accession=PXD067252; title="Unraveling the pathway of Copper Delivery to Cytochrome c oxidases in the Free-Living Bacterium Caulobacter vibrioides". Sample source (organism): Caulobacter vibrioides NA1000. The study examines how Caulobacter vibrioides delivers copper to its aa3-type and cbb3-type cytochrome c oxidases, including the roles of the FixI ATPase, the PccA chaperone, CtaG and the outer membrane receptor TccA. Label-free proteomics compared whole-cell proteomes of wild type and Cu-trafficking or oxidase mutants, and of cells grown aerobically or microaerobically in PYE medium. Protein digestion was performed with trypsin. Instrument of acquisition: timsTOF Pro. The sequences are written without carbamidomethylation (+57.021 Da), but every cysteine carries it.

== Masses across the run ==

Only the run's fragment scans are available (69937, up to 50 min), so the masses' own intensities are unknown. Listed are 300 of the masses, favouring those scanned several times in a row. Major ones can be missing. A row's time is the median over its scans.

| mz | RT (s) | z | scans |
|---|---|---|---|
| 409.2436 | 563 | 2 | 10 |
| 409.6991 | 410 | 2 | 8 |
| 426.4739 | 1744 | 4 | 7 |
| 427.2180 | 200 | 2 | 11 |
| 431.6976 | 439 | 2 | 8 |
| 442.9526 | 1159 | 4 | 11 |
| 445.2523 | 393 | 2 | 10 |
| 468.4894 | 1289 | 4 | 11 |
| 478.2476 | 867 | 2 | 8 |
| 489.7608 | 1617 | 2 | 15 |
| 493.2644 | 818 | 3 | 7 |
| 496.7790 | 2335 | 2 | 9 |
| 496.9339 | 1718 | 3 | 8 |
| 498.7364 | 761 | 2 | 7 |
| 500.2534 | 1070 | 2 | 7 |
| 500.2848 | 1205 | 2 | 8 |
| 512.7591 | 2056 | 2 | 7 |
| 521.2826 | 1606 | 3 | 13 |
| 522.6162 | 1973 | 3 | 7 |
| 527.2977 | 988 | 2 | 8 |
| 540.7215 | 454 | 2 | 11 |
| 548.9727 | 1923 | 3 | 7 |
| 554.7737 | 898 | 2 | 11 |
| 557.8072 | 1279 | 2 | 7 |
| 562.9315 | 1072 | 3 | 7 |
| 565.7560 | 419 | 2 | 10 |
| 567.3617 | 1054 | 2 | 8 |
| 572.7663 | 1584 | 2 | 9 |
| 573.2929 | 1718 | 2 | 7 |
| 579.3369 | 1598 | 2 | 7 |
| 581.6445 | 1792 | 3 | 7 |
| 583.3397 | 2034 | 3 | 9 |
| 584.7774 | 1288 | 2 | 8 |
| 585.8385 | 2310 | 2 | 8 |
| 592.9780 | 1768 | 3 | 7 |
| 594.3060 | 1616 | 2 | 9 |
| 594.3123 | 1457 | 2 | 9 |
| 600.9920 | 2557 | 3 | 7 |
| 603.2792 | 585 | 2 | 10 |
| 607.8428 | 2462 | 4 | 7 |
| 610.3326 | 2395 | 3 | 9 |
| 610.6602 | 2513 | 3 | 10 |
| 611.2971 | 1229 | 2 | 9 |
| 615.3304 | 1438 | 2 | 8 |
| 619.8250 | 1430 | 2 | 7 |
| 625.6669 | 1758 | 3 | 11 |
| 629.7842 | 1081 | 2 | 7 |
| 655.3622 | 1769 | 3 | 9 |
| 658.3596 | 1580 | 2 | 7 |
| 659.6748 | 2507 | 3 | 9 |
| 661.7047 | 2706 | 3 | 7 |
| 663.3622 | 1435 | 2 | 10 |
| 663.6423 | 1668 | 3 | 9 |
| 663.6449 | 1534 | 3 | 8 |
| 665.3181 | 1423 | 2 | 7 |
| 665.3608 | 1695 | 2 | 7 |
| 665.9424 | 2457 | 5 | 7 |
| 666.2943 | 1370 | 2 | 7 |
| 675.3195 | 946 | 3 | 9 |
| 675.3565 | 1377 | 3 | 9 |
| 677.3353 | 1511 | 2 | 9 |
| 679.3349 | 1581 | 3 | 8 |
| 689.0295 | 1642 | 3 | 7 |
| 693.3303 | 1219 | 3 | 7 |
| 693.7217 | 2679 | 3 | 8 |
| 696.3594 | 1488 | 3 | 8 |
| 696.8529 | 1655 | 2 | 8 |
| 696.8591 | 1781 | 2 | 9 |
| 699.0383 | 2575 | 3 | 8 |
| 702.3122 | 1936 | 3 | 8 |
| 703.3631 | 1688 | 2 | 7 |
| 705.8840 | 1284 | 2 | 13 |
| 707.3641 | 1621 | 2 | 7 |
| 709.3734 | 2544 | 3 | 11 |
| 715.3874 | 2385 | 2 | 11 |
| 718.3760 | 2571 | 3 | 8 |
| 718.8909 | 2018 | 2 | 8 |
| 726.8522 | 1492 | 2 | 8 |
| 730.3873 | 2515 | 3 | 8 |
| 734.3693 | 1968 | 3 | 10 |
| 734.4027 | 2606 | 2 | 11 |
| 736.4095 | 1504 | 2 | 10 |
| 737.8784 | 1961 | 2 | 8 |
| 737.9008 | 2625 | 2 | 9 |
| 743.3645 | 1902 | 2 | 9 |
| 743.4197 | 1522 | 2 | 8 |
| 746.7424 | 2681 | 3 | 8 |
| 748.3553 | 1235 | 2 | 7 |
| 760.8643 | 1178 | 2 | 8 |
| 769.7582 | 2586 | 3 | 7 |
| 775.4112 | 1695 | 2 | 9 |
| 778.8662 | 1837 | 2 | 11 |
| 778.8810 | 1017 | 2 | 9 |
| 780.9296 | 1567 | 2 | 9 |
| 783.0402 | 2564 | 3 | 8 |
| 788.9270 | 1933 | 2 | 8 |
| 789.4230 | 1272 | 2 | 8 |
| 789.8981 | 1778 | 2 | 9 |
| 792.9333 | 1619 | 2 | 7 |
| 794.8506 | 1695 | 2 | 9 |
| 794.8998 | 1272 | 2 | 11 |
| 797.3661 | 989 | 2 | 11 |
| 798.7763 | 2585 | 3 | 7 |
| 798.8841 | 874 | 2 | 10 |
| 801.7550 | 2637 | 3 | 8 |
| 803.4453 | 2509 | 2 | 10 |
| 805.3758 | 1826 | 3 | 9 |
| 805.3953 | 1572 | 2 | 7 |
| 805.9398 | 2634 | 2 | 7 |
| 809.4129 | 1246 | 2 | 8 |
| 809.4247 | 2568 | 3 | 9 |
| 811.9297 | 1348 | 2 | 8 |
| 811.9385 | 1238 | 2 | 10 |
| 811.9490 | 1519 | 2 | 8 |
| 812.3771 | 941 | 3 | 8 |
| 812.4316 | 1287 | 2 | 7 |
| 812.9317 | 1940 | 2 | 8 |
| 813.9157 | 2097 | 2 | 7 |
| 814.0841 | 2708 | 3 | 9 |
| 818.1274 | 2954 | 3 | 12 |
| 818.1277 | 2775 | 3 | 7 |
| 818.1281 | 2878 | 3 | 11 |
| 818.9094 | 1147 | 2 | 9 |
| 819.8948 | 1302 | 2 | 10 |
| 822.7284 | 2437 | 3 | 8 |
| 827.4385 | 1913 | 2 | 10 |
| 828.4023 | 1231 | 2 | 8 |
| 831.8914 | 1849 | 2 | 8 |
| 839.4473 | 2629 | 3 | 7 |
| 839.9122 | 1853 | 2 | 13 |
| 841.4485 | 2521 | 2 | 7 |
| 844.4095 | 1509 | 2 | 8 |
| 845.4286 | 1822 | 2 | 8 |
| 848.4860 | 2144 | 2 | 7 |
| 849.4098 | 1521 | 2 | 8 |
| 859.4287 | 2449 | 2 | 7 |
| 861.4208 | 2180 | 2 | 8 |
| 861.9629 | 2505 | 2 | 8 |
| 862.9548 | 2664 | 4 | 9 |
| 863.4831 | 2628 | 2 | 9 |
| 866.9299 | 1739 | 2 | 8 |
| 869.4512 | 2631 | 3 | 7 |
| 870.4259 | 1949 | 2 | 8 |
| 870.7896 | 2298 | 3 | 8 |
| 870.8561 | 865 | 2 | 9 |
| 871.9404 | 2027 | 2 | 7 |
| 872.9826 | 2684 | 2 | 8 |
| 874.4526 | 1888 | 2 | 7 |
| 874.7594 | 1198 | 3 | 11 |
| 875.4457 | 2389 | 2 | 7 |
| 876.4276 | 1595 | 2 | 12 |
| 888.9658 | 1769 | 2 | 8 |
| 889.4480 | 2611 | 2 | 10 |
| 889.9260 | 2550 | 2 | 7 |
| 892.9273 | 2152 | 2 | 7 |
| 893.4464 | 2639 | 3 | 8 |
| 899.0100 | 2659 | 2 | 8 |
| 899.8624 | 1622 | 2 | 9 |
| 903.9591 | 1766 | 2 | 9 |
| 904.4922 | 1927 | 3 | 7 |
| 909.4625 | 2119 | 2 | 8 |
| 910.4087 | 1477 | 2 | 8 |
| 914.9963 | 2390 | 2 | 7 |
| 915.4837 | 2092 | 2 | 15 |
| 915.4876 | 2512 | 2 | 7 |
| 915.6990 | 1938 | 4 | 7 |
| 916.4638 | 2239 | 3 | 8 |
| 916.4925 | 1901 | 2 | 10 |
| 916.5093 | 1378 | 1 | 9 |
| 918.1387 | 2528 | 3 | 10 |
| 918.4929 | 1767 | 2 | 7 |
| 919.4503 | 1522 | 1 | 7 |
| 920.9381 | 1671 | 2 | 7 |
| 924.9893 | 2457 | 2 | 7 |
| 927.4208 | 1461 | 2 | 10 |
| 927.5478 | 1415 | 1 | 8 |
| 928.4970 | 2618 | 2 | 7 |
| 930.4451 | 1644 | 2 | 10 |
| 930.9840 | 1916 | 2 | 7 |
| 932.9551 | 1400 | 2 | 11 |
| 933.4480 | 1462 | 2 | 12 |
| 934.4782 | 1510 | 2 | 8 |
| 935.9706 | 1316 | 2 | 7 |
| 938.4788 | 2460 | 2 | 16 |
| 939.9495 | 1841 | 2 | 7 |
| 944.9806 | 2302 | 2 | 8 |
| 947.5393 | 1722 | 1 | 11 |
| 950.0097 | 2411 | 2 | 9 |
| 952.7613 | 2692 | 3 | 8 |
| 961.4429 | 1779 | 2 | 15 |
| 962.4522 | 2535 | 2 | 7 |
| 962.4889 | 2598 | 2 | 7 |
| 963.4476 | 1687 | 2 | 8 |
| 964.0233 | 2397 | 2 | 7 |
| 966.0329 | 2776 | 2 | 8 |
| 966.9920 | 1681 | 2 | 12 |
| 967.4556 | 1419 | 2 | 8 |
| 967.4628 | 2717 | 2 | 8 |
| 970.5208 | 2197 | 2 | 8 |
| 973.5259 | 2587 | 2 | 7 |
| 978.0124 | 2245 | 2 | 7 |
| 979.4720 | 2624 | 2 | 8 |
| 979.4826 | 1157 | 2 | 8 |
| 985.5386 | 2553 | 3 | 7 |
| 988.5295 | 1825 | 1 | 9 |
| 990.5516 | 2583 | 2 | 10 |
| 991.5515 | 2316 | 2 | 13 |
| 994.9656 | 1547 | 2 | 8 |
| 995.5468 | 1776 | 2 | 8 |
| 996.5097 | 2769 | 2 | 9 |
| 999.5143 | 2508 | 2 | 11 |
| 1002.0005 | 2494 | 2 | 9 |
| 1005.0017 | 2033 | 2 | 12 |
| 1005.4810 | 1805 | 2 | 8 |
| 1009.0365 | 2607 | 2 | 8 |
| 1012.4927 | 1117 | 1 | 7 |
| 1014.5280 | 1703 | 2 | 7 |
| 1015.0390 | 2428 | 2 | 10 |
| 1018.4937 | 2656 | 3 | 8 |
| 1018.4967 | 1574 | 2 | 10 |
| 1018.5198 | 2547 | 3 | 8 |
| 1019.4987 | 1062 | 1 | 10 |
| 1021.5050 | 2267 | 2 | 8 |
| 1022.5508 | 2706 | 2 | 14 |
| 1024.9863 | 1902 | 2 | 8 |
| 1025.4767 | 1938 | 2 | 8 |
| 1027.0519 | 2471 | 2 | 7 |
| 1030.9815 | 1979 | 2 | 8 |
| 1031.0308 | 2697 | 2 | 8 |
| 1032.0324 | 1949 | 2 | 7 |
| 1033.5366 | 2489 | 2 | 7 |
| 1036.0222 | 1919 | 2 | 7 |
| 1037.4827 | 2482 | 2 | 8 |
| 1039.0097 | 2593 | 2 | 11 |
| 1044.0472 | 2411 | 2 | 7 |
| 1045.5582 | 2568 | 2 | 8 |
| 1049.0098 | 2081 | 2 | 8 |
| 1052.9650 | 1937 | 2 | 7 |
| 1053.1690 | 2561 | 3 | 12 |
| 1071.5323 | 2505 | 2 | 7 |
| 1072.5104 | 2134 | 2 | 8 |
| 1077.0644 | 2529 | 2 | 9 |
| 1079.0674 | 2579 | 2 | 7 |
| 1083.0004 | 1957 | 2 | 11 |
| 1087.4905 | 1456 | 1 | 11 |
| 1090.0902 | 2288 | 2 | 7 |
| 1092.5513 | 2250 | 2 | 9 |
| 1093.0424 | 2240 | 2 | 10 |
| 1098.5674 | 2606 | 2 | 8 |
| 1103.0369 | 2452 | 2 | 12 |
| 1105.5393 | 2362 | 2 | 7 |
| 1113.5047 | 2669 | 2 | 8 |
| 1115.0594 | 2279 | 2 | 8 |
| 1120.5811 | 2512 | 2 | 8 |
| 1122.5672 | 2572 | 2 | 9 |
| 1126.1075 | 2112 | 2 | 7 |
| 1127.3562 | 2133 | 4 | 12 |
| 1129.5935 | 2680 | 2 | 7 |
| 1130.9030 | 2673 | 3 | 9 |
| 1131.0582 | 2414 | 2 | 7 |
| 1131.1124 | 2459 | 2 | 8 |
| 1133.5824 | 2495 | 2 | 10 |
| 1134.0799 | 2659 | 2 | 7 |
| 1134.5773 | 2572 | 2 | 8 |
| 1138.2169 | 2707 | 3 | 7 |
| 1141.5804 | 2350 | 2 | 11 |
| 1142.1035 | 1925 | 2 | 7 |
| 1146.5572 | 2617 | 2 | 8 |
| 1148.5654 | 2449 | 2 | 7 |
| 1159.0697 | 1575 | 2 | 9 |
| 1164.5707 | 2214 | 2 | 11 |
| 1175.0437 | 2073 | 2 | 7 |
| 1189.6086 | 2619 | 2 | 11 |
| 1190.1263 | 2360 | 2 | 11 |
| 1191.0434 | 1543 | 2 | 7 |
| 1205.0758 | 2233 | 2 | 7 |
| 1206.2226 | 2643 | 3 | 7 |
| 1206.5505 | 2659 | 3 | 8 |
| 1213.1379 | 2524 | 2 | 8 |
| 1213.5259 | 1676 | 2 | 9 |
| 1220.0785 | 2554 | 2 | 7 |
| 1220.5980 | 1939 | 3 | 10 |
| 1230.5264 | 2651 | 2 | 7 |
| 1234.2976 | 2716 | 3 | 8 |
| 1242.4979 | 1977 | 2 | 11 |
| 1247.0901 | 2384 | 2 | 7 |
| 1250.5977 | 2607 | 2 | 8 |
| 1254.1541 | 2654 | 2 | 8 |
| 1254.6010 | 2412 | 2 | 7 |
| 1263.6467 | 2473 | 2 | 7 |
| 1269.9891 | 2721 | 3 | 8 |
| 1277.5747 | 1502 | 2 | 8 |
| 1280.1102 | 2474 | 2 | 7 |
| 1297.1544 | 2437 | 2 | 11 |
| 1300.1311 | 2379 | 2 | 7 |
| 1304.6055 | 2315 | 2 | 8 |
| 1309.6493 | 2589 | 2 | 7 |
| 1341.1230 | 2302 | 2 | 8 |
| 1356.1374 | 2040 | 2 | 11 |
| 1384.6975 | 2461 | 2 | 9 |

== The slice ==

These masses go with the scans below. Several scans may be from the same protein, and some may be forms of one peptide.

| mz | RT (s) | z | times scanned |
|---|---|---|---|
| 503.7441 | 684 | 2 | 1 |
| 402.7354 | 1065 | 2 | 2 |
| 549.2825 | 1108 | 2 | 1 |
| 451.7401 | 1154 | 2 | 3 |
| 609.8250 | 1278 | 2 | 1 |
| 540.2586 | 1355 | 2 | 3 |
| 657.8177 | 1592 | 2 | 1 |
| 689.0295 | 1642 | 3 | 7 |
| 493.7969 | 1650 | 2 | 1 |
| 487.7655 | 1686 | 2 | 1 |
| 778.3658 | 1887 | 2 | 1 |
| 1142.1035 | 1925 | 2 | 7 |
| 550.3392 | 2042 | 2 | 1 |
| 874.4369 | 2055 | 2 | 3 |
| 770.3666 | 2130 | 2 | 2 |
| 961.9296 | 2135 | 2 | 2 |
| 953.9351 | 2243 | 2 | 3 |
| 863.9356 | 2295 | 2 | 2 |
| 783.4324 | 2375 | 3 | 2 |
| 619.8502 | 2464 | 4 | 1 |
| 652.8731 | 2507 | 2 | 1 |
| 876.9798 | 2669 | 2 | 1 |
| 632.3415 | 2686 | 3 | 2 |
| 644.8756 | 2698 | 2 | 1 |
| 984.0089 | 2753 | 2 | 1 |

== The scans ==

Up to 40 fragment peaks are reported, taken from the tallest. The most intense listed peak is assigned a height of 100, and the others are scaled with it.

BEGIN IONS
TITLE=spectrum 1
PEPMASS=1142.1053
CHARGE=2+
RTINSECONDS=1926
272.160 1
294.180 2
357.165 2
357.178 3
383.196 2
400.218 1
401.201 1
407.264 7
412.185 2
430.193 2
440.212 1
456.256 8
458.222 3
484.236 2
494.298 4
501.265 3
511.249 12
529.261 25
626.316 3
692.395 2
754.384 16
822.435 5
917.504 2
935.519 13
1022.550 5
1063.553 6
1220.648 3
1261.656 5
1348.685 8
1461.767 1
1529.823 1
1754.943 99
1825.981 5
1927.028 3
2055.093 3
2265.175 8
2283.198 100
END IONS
Interpreted peaks: none
Sequences that fit: unassigned

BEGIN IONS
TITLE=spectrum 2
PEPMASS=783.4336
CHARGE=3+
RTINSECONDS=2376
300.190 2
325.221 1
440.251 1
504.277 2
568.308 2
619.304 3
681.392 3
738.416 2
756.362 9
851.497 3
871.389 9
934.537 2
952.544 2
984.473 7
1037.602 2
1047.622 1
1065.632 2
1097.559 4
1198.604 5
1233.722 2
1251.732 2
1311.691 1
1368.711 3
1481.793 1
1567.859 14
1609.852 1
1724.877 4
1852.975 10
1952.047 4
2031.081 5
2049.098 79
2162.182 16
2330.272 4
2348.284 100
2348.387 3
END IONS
Interpreted peaks: b3 (300.190); internal PVK (325.221); internal PVKD (440.251); y4 (504.277); internal PVKDQ (568.308); y5 (619.304); internal PVKDQL (681.392); y6 (756.362); y7 (871.389); y8 (984.473); b10 (1037.602); y9 (1097.559); y10 (1198.604); b12-H2O (1233.722); b12 (1251.732); y11 (1311.691); y12 (1368.711); y13 (1481.793); y14 (1609.852); y15 (1724.877); y16 (1852.975); y17 (1952.047); y18-H2O (2031.081); y18 (2049.098); y19 (2162.182); p (2348.284)
Sequences that fit:
  SVIPVKDQLGLTLLDHDETVR (99%)
From: 3-ketoacyl-CoA thiolase (CCNA_00075, A0A0H3C565)

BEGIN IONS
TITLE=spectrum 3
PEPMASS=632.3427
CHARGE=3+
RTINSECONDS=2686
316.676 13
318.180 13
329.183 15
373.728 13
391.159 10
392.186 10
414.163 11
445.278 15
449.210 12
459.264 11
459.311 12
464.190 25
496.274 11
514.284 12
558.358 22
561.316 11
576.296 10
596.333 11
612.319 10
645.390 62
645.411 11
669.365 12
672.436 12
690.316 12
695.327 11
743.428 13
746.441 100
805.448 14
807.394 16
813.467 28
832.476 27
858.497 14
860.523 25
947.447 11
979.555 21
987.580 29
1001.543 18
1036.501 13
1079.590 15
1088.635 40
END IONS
Interpreted peaks: internal VTGA (329.183); y8²⁺ (373.728); internal DYL (392.186); b5-H2O (414.163); y5 (445.278); y6 (558.358); y7 (645.390); b7-H2O (690.316); y8 (746.441); b8 (807.394); b10-H2O (947.447); y11 (987.580); b11 (1036.501); y12 (1088.635)
Sequences that fit:
  SASADYLVTGAITSLAVGAK (90%)
From: CsgG-related curli protein (CCNA_01766, A0A0H3C7C9)

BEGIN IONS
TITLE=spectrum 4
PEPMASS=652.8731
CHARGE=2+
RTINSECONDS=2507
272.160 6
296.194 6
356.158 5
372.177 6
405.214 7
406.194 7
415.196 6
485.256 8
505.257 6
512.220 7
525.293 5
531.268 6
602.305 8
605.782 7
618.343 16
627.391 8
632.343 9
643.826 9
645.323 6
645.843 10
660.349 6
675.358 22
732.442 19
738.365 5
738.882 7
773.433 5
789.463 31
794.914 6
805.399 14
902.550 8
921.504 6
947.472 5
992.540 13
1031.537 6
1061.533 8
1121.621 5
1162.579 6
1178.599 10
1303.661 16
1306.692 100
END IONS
Interpreted peaks: y9²⁺ (525.293); y6 (732.442); y7 (789.463); y8 (902.550)
Sequences that fit:
  IAAM[+15.9949]LGPSFLLR (90%)
From: MobA-like NTP transferase domain protein (CCNA_01211, A0A0H3C7K8)

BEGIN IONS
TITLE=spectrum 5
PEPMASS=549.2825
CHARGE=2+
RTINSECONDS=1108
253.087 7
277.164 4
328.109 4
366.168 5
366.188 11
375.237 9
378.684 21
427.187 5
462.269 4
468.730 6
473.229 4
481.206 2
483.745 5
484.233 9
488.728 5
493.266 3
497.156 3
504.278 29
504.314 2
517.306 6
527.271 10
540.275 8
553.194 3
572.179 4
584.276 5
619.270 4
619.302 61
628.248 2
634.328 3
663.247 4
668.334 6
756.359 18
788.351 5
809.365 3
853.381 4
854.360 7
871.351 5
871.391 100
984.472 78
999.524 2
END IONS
Compared with scan 2, the neutral mass is about 1250.73 Da lighter. Recurring here: that scan's y4, y5, y6, y7 and y8.
Interpreted peaks: y3 (375.237); y6²⁺ (378.684); y7-H2O²⁺ (427.187); internal LDHD (481.206); y8-NH3²⁺ (484.233); y4 (504.278); p-H2O²⁺ (540.275); y5 (619.302); y6 (756.359); y7-H2O (853.381); y7-NH3 (854.360); y7 (871.391); y8 (984.472)
Sequences that fit:
  LLDHDETVR (99%)
From: 3-ketoacyl-CoA thiolase (CCNA_00075, A0A0H3C565)

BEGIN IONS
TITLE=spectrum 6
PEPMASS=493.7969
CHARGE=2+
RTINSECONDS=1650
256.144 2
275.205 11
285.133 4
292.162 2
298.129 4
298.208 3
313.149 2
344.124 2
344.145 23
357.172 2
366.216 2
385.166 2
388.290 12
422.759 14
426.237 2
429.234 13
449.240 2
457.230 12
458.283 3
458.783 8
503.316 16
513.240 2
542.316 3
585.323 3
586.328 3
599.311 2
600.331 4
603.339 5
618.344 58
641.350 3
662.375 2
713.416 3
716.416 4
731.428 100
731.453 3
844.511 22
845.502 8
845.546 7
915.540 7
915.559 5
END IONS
Interpreted peaks: y2 (275.205); internal LDD (344.145); y6²⁺ (366.216); y3 (388.290); y7²⁺ (422.759); internal ILDD (457.230); y8²⁺ (458.283); y4 (503.316); b6 (599.311); y5-H2O (600.331); y5 (618.344); y6-H2O (713.416); y6 (731.428); y7 (844.511); y8 (915.559)
Sequences that fit:
  AAILDDLKK (99%)
From: Molybdopterin-guanine dinucleotide biosynthesis protein A (CCNA_02098, A0A0H3C9I1)

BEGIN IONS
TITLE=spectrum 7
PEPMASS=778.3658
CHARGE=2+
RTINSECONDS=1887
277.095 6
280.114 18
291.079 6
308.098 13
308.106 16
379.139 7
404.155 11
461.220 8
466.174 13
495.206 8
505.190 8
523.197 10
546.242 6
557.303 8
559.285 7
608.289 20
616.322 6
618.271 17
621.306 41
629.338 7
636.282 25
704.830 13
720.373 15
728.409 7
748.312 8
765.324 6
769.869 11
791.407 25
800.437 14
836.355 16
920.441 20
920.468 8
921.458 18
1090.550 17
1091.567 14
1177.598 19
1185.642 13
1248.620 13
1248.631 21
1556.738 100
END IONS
Interpreted peaks: a2 (280.114); b2 (308.106); b3 (379.139); b4 (466.174); b5-H2O (505.190); b5 (523.197); y6-CH4SO (557.303); a6 (608.289); b6-H2O (618.271); y6 (621.306); b6 (636.282); y14²⁺ (704.830); y7 (720.373); b7 (765.324); y8 (791.407); b8 (836.355); y9 (920.441); y11 (1090.550); y12 (1177.598); y13 (1248.620)
Sequences that fit:
  FCASGLEAVNM[+15.9949]AAAK (99%)
From: 3-ketoacyl-CoA thiolase (CCNA_00075, A0A0H3C565)

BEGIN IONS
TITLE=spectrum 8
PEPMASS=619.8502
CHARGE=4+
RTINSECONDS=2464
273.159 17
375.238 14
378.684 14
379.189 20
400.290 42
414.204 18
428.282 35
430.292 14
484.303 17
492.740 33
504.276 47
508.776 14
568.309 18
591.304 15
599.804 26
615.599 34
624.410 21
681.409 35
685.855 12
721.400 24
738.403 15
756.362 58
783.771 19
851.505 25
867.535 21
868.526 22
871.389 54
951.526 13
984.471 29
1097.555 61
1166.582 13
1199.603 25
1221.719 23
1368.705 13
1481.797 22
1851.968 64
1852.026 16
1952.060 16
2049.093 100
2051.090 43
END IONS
Compared with scan 2, this peptide measures about 128.09 Da heavier. Shared peaks include scan 2's y6, y7, y8, y9, y12, y13, y17 and y18. Moved by the same mass: scan 2's b3 to 428.282 (b4 here).
Interpreted peaks: y3 (375.238); y6²⁺ (378.684); a4 (400.290); b4 (428.282); y8²⁺ (492.740); y4 (504.276); internal PVKDQ (568.309); y10²⁺ (599.804); p-NH3⁴⁺ (615.599); b6 (624.410); b13-H2O²⁺ (681.409); y19³⁺ (721.400); y6 (756.362); b8 (867.535); y7 (871.389); y8 (984.471); y9 (1097.555); y12 (1368.705); y13 (1481.797); y17 (1952.060); y18 (2049.093)
Sequences that fit:
  KSVIPVKDQLGLTLLDHDETVR (99%)
From: 3-ketoacyl-CoA thiolase (CCNA_00075, A0A0H3C565)

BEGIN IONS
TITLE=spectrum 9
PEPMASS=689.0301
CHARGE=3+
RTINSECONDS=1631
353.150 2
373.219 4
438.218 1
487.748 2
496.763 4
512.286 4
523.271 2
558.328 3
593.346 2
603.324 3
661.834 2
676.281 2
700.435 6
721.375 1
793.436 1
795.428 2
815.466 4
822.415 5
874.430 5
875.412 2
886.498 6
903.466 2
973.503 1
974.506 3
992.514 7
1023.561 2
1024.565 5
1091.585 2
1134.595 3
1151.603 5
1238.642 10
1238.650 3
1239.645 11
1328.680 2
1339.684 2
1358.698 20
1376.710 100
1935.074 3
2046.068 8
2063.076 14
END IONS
Interpreted peaks: none
Sequences that fit: unknown
Several fragments fit a peptide of similar m/z: EAALHVSNVAVVDSNGKPTR/3 at m/z 688.70, with y3 (373.219); b8 (822.415); y9 (973.503); b10 (992.514); b11 (1091.585)

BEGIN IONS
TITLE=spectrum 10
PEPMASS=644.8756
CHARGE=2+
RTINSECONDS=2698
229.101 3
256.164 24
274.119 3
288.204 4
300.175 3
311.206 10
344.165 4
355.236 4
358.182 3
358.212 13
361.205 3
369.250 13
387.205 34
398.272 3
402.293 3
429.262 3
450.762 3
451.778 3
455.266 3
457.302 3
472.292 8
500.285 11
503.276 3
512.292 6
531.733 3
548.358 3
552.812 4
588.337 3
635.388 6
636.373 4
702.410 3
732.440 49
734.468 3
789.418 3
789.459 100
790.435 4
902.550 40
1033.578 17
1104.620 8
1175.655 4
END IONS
Compared with scan 4, this peptide measures about 16.00 Da lighter. Shared peaks include that scan's y6, y7 and y8.
Interpreted peaks: b3 (256.164); internal AAM (274.119); y2 (288.204); y6-NH3²⁺ (358.212); b4 (387.205); y8²⁺ (451.778); a5 (472.292); b5 (500.285); y4 (548.358); y10²⁺ (552.812); y11²⁺ (588.337); y5 (635.388); p-NH3²⁺ (636.373); y6 (732.440); y7 (789.459); y8 (902.550); y9 (1033.578); y10 (1104.620); y11 (1175.655)
Sequences that fit:
  IAAMLGPSFLLR (99%)
From: MobA-like NTP transferase domain protein (CCNA_01211, A0A0H3C7K8)

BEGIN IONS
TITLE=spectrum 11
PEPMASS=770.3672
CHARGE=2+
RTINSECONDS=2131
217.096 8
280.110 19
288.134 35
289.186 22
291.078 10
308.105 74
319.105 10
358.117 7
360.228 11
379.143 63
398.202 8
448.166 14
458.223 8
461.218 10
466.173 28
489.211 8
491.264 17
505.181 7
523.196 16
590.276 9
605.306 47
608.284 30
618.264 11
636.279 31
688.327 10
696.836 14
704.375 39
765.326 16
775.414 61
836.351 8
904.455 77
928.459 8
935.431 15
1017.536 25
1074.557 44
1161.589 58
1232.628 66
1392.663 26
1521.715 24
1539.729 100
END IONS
Against scan 7, this peptide measures about 16.00 Da lighter. Shared peaks include that scan's b2, b3, b4, b5, b6, b7 and b8. Moved by the same mass: scan 7's y6 to 605.306, y7 to 704.375, y8 to 775.414, y9 to 904.455, y11 to 1074.557.
Interpreted peaks: a2 (280.110); y3 (289.186); b2 (308.105); internal CAS (319.105); y4 (360.228); b3 (379.143); b4-H2O (448.166); b4 (466.173); y5 (491.264); b5-H2O (505.181); b5 (523.196); y6 (605.306); a6 (608.284); b6-H2O (618.264); b6 (636.279); y14-NH3²⁺ (688.327); y14²⁺ (696.836); y7 (704.375); b7 (765.326); y8 (775.414); b8 (836.351); y9 (904.455); b9 (935.431); y10 (1017.536); y11 (1074.557); y12 (1161.589); y13 (1232.628); y14 (1392.663); p (1539.729)
Sequences that fit:
  FCASGLEAVNMAAAK (99%)
From: 3-ketoacyl-CoA thiolase (CCNA_00075, A0A0H3C565)

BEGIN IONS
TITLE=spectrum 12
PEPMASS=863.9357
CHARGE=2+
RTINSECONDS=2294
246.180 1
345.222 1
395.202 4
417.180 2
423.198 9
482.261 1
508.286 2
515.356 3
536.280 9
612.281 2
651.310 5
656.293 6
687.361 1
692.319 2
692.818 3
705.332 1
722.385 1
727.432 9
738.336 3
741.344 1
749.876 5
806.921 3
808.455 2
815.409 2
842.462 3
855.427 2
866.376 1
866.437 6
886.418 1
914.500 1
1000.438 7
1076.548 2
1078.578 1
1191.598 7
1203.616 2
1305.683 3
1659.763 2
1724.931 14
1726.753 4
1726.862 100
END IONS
Interpreted peaks: y2 (246.180); a4 (395.202); b4 (423.198); internal PDVAV (482.261); a5 (508.286); y5 (515.356); b5 (536.280); b6 (651.310); b12²⁺ (656.293); y7 (727.432); b7 (738.336); b14²⁺ (741.344); y14²⁺ (749.876); y8 (842.462); p-NH3²⁺ (855.427); b9 (1000.438); y10 (1076.548); y11 (1191.598); p (1726.862)
Sequences that fit:
  DLGHIDSFDPDVAVVK (99%)
From: Lysophospholipase L2 (CCNA_01808, A0A0H3C897)

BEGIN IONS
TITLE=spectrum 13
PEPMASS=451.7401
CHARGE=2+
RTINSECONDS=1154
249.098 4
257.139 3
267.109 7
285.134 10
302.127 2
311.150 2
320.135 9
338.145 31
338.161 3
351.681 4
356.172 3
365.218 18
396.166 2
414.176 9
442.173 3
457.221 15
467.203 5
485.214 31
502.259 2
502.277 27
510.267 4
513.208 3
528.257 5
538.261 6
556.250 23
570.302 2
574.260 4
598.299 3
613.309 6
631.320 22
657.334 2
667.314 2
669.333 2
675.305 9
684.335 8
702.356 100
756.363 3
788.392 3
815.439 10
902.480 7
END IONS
Interpreted peaks: internal EH-H2O (249.098); internal HF-CO (257.139); internal EH (267.109); internal HF (285.134); internal AEH-H2O (320.135); internal AEH (338.145); y6²⁺ (351.681); internal HFA (356.172); y3 (365.218); internal EHF-H2O (396.166); internal EHF (414.176); internal AEHF (485.214); y4 (502.277); a5 (510.267); b5 (538.261); y5-H2O (613.309); y5 (631.320); b6-H2O (667.314); y6 (702.356); b7 (756.363); y7 (815.439)
Sequences that fit:
  SLAEHFAK (99%)
From: Molybdopterin-guanine dinucleotide biosynthesis protein A (CCNA_02098, A0A0H3C9I1)

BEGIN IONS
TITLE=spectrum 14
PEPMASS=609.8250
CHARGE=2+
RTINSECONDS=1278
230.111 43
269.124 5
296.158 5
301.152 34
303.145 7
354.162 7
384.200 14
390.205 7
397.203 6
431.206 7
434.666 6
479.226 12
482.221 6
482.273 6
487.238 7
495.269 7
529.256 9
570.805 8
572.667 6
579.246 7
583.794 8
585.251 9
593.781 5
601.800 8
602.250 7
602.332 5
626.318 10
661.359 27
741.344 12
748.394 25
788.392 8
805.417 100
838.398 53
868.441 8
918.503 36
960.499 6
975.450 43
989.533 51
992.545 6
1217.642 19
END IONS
Interpreted peaks: b2 (230.111); b3 (301.152); y3 (390.205); b4-NH3 (397.203); y10²⁺ (495.269); y6 (661.359); y7 (748.394); y8-NH3 (788.392); y8 (805.417); y9 (918.503); y10 (989.533)
Sequences that fit:
  TQAIGSGTLSQR (99%)
From: Metallophosphatase related protein (CCNA_03671, A0A0H3CDQ2)

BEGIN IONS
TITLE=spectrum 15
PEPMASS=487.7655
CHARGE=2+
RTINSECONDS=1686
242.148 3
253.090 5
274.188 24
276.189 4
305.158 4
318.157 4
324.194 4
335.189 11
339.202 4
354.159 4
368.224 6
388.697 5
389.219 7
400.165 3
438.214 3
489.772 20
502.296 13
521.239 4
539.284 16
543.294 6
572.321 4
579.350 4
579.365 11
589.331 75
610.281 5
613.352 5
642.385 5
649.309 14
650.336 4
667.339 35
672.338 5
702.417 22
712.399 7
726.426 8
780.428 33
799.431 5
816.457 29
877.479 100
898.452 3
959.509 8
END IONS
Interpreted peaks: y2 (274.188); y3 (389.219); y4 (502.296); y5 (589.331); y6 (702.417); y7-NH3 (799.431); y7 (816.457)
Sequences that fit:
  SANISIDVR (99%)
From: CsgG-related curli protein (CCNA_01766, A0A0H3C7C9)

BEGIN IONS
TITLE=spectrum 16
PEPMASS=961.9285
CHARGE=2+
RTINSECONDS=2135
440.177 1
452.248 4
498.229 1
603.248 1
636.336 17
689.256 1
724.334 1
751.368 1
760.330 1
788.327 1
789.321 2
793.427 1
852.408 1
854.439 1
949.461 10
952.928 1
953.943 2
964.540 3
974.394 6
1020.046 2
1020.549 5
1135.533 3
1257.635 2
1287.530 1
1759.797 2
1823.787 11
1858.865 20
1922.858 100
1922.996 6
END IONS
Interpreted peaks: y4 (452.248); b6 (603.248); y6 (636.336); y7 (751.368); a9 (760.330); b9 (788.327); y8 (852.408); y9 (949.461); p-H2O²⁺ (952.928); b10 (974.394); y10 (1135.533); b13 (1287.530); y18-CH4SO (1759.797); y18 (1823.787); p (1922.858)
Sequences that fit:
  VPM[+15.9949]GSDGGAWPTDPSSAFK (90%)
From: 3-ketoacyl-CoA thiolase (CCNA_00075, A0A0H3C565)

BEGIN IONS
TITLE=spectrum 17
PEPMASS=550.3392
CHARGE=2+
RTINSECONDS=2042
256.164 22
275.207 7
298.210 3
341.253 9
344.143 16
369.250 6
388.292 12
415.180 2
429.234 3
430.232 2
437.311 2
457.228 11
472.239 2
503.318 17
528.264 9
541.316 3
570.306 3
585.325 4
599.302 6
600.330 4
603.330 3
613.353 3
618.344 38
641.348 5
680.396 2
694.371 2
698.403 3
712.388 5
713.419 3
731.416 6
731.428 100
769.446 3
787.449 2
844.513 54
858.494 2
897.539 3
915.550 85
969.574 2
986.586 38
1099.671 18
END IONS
Against scan 6, the neutral mass is about 113.08 Da heavier. Shared peaks include scan 6's y2, y3, y4, y5, y6, y7 and y8. Moved by the same mass: scan 6's b6 to 712.388 (b7 here).
Interpreted peaks: b3 (256.164); y2 (275.207); internal AIL (298.210); a4 (341.253); internal LDD (344.143); b4 (369.250); y3 (388.292); internal ILDD (457.228); internal DDLK (472.239); y4 (503.318); y5-H2O (600.330); y5 (618.344); b7-H2O (694.371); b7 (712.388); y6-H2O (713.419); y6 (731.428); y7 (844.513); y8-H2O (897.539); y8 (915.550); y9 (986.586); p (1099.671)
Sequences that fit:
  LAAILDDLKK (99%)
From: Molybdopterin-guanine dinucleotide biosynthesis protein A (CCNA_02098, A0A0H3C9I1)

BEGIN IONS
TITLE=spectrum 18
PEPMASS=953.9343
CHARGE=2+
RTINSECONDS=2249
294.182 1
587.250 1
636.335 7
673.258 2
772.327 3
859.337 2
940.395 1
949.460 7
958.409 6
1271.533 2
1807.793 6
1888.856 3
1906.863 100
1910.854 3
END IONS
Against scan 16, the neutral mass is about 15.99 Da lighter. Recurring here: that scan's y6 and y9. Moved by the same mass: scan 16's b6 to 587.250, b9 to 772.327, b10 to 958.409, b13 to 1271.533, y18 to 1807.793.
Interpreted peaks: y2 (294.182); b6 (587.250); y6 (636.335); b9 (772.327); b10-H2O (940.395); y9 (949.460); b10 (958.409); b13 (1271.533); y18 (1807.793); p (1906.863)
Sequences that fit:
  VPMGSDGGAWPTDPSSAFK (90%)
From: 3-ketoacyl-CoA thiolase (CCNA_00075, A0A0H3C565)

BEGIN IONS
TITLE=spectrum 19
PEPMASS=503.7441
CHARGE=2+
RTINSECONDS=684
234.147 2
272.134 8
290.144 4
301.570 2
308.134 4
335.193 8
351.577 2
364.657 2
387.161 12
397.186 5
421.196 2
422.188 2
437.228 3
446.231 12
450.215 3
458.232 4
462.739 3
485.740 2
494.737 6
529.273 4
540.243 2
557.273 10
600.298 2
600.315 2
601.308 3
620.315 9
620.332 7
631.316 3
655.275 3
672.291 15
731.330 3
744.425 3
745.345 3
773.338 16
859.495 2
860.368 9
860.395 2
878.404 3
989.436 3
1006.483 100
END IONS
Interpreted peaks: y2 (234.147); b2 (272.134); y3 (335.193); b3 (387.161); y8-H2O²⁺ (437.228); y8²⁺ (446.231); y4 (450.215); p-H2O²⁺ (494.737); a5 (529.273); b5-NH3 (540.243); b5 (557.273); y6 (620.332); b6-NH3 (655.275); b6 (672.291); a7 (745.345); b7 (773.338); b8 (860.368); p (1006.483)
Sequences that fit:
  DRN[+0.9840]GLDTSK (99%)
From: 3-ketoacyl-CoA thiolase (CCNA_00075, A0A0H3C565)

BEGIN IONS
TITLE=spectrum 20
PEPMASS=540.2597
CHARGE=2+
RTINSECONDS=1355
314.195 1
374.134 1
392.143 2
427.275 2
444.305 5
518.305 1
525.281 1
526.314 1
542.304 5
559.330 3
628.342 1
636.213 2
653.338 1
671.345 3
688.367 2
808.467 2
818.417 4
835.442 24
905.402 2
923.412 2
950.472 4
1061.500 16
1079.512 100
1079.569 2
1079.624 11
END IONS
Interpreted peaks: y2-NH3 (314.195); b3-H2O (374.134); b3 (392.143); y3-NH3 (427.275); y3 (444.305); y4-NH3 (542.304); y4 (559.330); b5 (636.213); y5-NH3 (671.345); y5 (688.367); y6-NH3 (818.417); y6 (835.442); b7 (905.402); y7 (950.472); p (1079.512)
Sequences that fit:
  EDFEDLRR (99%)
From: CsgG-related curli protein (CCNA_01766, A0A0H3C7C9)

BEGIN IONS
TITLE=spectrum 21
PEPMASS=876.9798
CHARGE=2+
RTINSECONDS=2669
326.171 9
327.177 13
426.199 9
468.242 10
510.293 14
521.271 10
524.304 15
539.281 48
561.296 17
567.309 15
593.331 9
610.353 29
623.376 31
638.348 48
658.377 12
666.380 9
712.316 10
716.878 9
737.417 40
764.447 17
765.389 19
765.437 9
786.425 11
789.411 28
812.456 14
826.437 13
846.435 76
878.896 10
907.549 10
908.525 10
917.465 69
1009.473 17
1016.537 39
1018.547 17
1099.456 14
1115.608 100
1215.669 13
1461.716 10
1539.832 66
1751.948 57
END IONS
Interpreted peaks: internal PDL (326.171); b5 (426.199); b6-H2O (521.271); internal PDLVV (524.304); b6 (539.281); y5 (561.296); a7 (610.353); internal PDLVVV (623.376); b7 (638.348); b8 (737.417); y7 (789.411); y8 (846.435); y9 (917.465); y10 (1016.537); y11 (1115.608); y15 (1539.832)
Sequences that fit:
  AAAPDLVVVAGDLTLDGR (99%)
From: Metallophosphatase related protein (CCNA_03671, A0A0H3CDQ2)

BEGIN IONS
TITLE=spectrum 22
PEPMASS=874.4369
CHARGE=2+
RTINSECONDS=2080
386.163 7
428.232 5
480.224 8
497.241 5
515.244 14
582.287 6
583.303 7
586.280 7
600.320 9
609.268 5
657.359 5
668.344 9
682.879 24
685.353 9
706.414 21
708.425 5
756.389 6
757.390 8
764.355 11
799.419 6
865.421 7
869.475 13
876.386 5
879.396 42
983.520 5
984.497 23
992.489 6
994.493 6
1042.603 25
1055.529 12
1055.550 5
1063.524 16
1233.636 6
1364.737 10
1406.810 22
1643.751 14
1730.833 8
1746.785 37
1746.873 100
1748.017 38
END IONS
Interpreted peaks: y4 (480.224); b6-H2O (497.241); b6 (515.244); y5 (609.268); a8 (657.359); b8 (685.353); b9 (756.389); p-H2O²⁺ (865.421); b10 (869.475); y9 (879.396); b12 (983.520); y10 (992.489); y11 (1063.524); y13 (1233.636)
Sequences that fit:
  VASGEAGLAIGGGVESMSR (90%)
From: 3-ketoacyl-CoA thiolase (CCNA_00075, A0A0H3C565)

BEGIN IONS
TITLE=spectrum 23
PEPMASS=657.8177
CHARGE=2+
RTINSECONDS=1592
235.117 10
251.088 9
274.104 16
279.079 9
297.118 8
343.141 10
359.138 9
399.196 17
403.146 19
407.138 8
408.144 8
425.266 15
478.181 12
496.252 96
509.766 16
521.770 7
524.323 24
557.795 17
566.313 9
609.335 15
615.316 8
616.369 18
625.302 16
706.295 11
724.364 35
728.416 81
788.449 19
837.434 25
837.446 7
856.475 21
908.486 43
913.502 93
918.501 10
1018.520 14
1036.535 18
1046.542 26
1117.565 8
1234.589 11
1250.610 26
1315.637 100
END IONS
Interpreted peaks: a2 (251.088); b2 (279.079); b3-CH4SO (343.141); y3 (399.196); b3 (407.138); b4 (478.181); y4 (496.252); y9-H2O²⁺ (509.766); y5 (609.335); b6 (706.295); y6 (724.364); y7 (837.446); y8 (908.486); y9-H2O (1018.520); y9 (1036.535)
Sequences that fit:
  M[+15.9949]MQALDIPHDK (50%)
  MM[+15.9949]QALDIPHDK (40%)
These differ only in where the modification sits.
From: 3-ketoacyl-CoA thiolase (CCNA_00075, A0A0H3C565)
Another precursor seems to contribute: SDAEGQGFVHLR/2 at m/z 658.32, with b3 (274.104); b4 (403.146); y6 (728.416); y7 (856.475); y8 (913.502)

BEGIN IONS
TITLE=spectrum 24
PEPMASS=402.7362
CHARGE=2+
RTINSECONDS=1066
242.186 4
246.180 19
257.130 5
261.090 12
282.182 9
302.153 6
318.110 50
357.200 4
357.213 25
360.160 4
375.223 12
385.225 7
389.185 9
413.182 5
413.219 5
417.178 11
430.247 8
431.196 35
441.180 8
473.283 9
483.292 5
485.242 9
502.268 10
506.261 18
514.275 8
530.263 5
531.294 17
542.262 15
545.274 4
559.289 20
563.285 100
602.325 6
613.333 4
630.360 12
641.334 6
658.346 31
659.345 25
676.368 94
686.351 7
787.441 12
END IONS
Interpreted peaks: b2 (242.186); y2 (246.180); internal ME (261.090); b3-NH3 (282.182); internal LGM (302.153); internal GME (318.110); y3-H2O (357.213); internal MEV (360.160); y3 (375.223); b4-NH3 (413.219); internal GMEV (417.178); b4 (430.247); internal LGME (431.196); y4 (506.261); a5 (531.294); b5-NH3 (542.262); y5-H2O (545.274); b5 (559.289); y5 (563.285); b6-NH3 (641.334); y6-NH3 (659.345); y6 (676.368)
Sequences that fit:
  KLGMEVK (99%)
From: 3-ketoacyl-CoA thiolase (CCNA_00075, A0A0H3C565)

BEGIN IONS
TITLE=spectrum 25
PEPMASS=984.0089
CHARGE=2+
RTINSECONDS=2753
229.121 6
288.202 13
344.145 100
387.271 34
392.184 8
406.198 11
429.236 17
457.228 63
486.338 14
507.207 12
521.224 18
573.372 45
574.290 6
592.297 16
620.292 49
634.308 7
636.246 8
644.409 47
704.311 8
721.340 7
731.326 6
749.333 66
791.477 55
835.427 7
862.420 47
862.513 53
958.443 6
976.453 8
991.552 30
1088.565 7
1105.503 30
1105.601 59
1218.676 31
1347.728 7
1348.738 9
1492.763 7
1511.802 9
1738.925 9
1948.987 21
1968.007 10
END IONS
Interpreted peaks: b2 (229.121); y2 (288.202); b3 (344.145); y3 (387.271); internal DLY (392.184); internal LYE (406.198); a4 (429.236); b4 (457.228); y4 (486.338); internal DLYE (521.224); y5 (573.372); a5 (592.297); b5 (620.292); y6 (644.409); a6 (721.340); b6-H2O (731.326); b6 (749.333); y7 (791.477); b7 (862.420); y8 (862.513); b8-H2O (958.443); b8 (976.453); y9 (991.552); y10-NH3 (1088.565); b9 (1105.503); y10 (1105.601); y11 (1218.676); y12 (1347.728); y12 iso1 (1348.738)
Sequences that fit:
  DIDLYELNEAFASVVLR (99%)
From: 3-ketoacyl-CoA thiolase (CCNA_00075, A0A0H3C565)

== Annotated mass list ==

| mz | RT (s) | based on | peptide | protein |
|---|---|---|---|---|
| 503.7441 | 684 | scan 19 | DRN[+0.9840]GLDTSK | 3-ketoacyl-CoA thiolase (A0A0H3C565) |
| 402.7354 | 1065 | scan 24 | KLGMEVK | 3-ketoacyl-CoA thiolase (A0A0H3C565) |
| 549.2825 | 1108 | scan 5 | LLDHDETVR | 3-ketoacyl-CoA thiolase (A0A0H3C565) |
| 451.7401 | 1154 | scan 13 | SLAEHFAK | Molybdopterin-guanine dinucleotide biosynthesis protein A (A0A0H3C9I1) |
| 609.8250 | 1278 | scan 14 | TQAIGSGTLSQR | Metallophosphatase related protein (A0A0H3CDQ2) |
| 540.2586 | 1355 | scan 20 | EDFEDLRR | CsgG-related curli protein (A0A0H3C7C9) |
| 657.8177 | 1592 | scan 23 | M[+15.9949]MQALDIPHDK (site uncertain) | 3-ketoacyl-CoA thiolase (A0A0H3C565) |
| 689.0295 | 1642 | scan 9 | unknown | - |
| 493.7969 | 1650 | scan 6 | AAILDDLKK | Molybdopterin-guanine dinucleotide biosynthesis protein A (A0A0H3C9I1) |
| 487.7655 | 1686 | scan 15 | SANISIDVR | CsgG-related curli protein (A0A0H3C7C9) |
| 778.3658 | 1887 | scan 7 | FCASGLEAVNM[+15.9949]AAAK | 3-ketoacyl-CoA thiolase (A0A0H3C565) |
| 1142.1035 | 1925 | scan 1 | unknown | - |
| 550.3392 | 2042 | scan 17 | LAAILDDLKK | Molybdopterin-guanine dinucleotide biosynthesis protein A (A0A0H3C9I1) |
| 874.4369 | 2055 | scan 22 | VASGEAGLAIGGGVESMSR | 3-ketoacyl-CoA thiolase (A0A0H3C565) |
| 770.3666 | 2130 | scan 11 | FCASGLEAVNMAAAK | 3-ketoacyl-CoA thiolase (A0A0H3C565) |
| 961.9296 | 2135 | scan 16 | VPM[+15.9949]GSDGGAWPTDPSSAFK | 3-ketoacyl-CoA thiolase (A0A0H3C565) |
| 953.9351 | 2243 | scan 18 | VPMGSDGGAWPTDPSSAFK | 3-ketoacyl-CoA thiolase (A0A0H3C565) |
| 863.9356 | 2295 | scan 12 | DLGHIDSFDPDVAVVK | Lysophospholipase L2 (A0A0H3C897) |
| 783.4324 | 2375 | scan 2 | SVIPVKDQLGLTLLDHDETVR | 3-ketoacyl-CoA thiolase (A0A0H3C565) |
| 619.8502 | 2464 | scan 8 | KSVIPVKDQLGLTLLDHDETVR | 3-ketoacyl-CoA thiolase (A0A0H3C565) |
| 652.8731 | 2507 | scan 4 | IAAM[+15.9949]LGPSFLLR | MobA-like NTP transferase domain protein (A0A0H3C7K8) |
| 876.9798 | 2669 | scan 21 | AAAPDLVVVAGDLTLDGR | Metallophosphatase related protein (A0A0H3CDQ2) |
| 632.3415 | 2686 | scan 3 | SASADYLVTGAITSLAVGAK | CsgG-related curli protein (A0A0H3C7C9) |
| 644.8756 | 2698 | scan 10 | IAAMLGPSFLLR | MobA-like NTP transferase domain protein (A0A0H3C7K8) |
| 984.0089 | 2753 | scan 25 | DIDLYELNEAFASVVLR | 3-ketoacyl-CoA thiolase (A0A0H3C565) |

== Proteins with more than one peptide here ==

- Scans 2, 5, 7, 8, 11, 16, 18, 19, 22, 23, 24 and 25: 10 peptides of 3-ketoacyl-CoA thiolase (CCNA_00075, A0A0H3C565). These scans cover residues 41-49, 90-142, 188-209 and 311-345 of its 401 residues.
- Scans 3, 15 and 20: 3 peptides of CsgG-related curli protein (CCNA_01766, A0A0H3C7C9). These scans cover residues 113-120, 131-150 and 171-179 of its 261 residues.
- Scans 6, 13 and 17: 3 peptides of Molybdopterin-guanine dinucleotide biosynthesis protein A (CCNA_02098, A0A0H3C9I1). These scans cover residues 56-65 and 256-263 of its 298 residues.
- Scans 14 and 21: 2 peptides of Metallophosphatase related protein (CCNA_03671, A0A0H3CDQ2). These scans cover residues 28-45 and 209-220 of its 262 residues.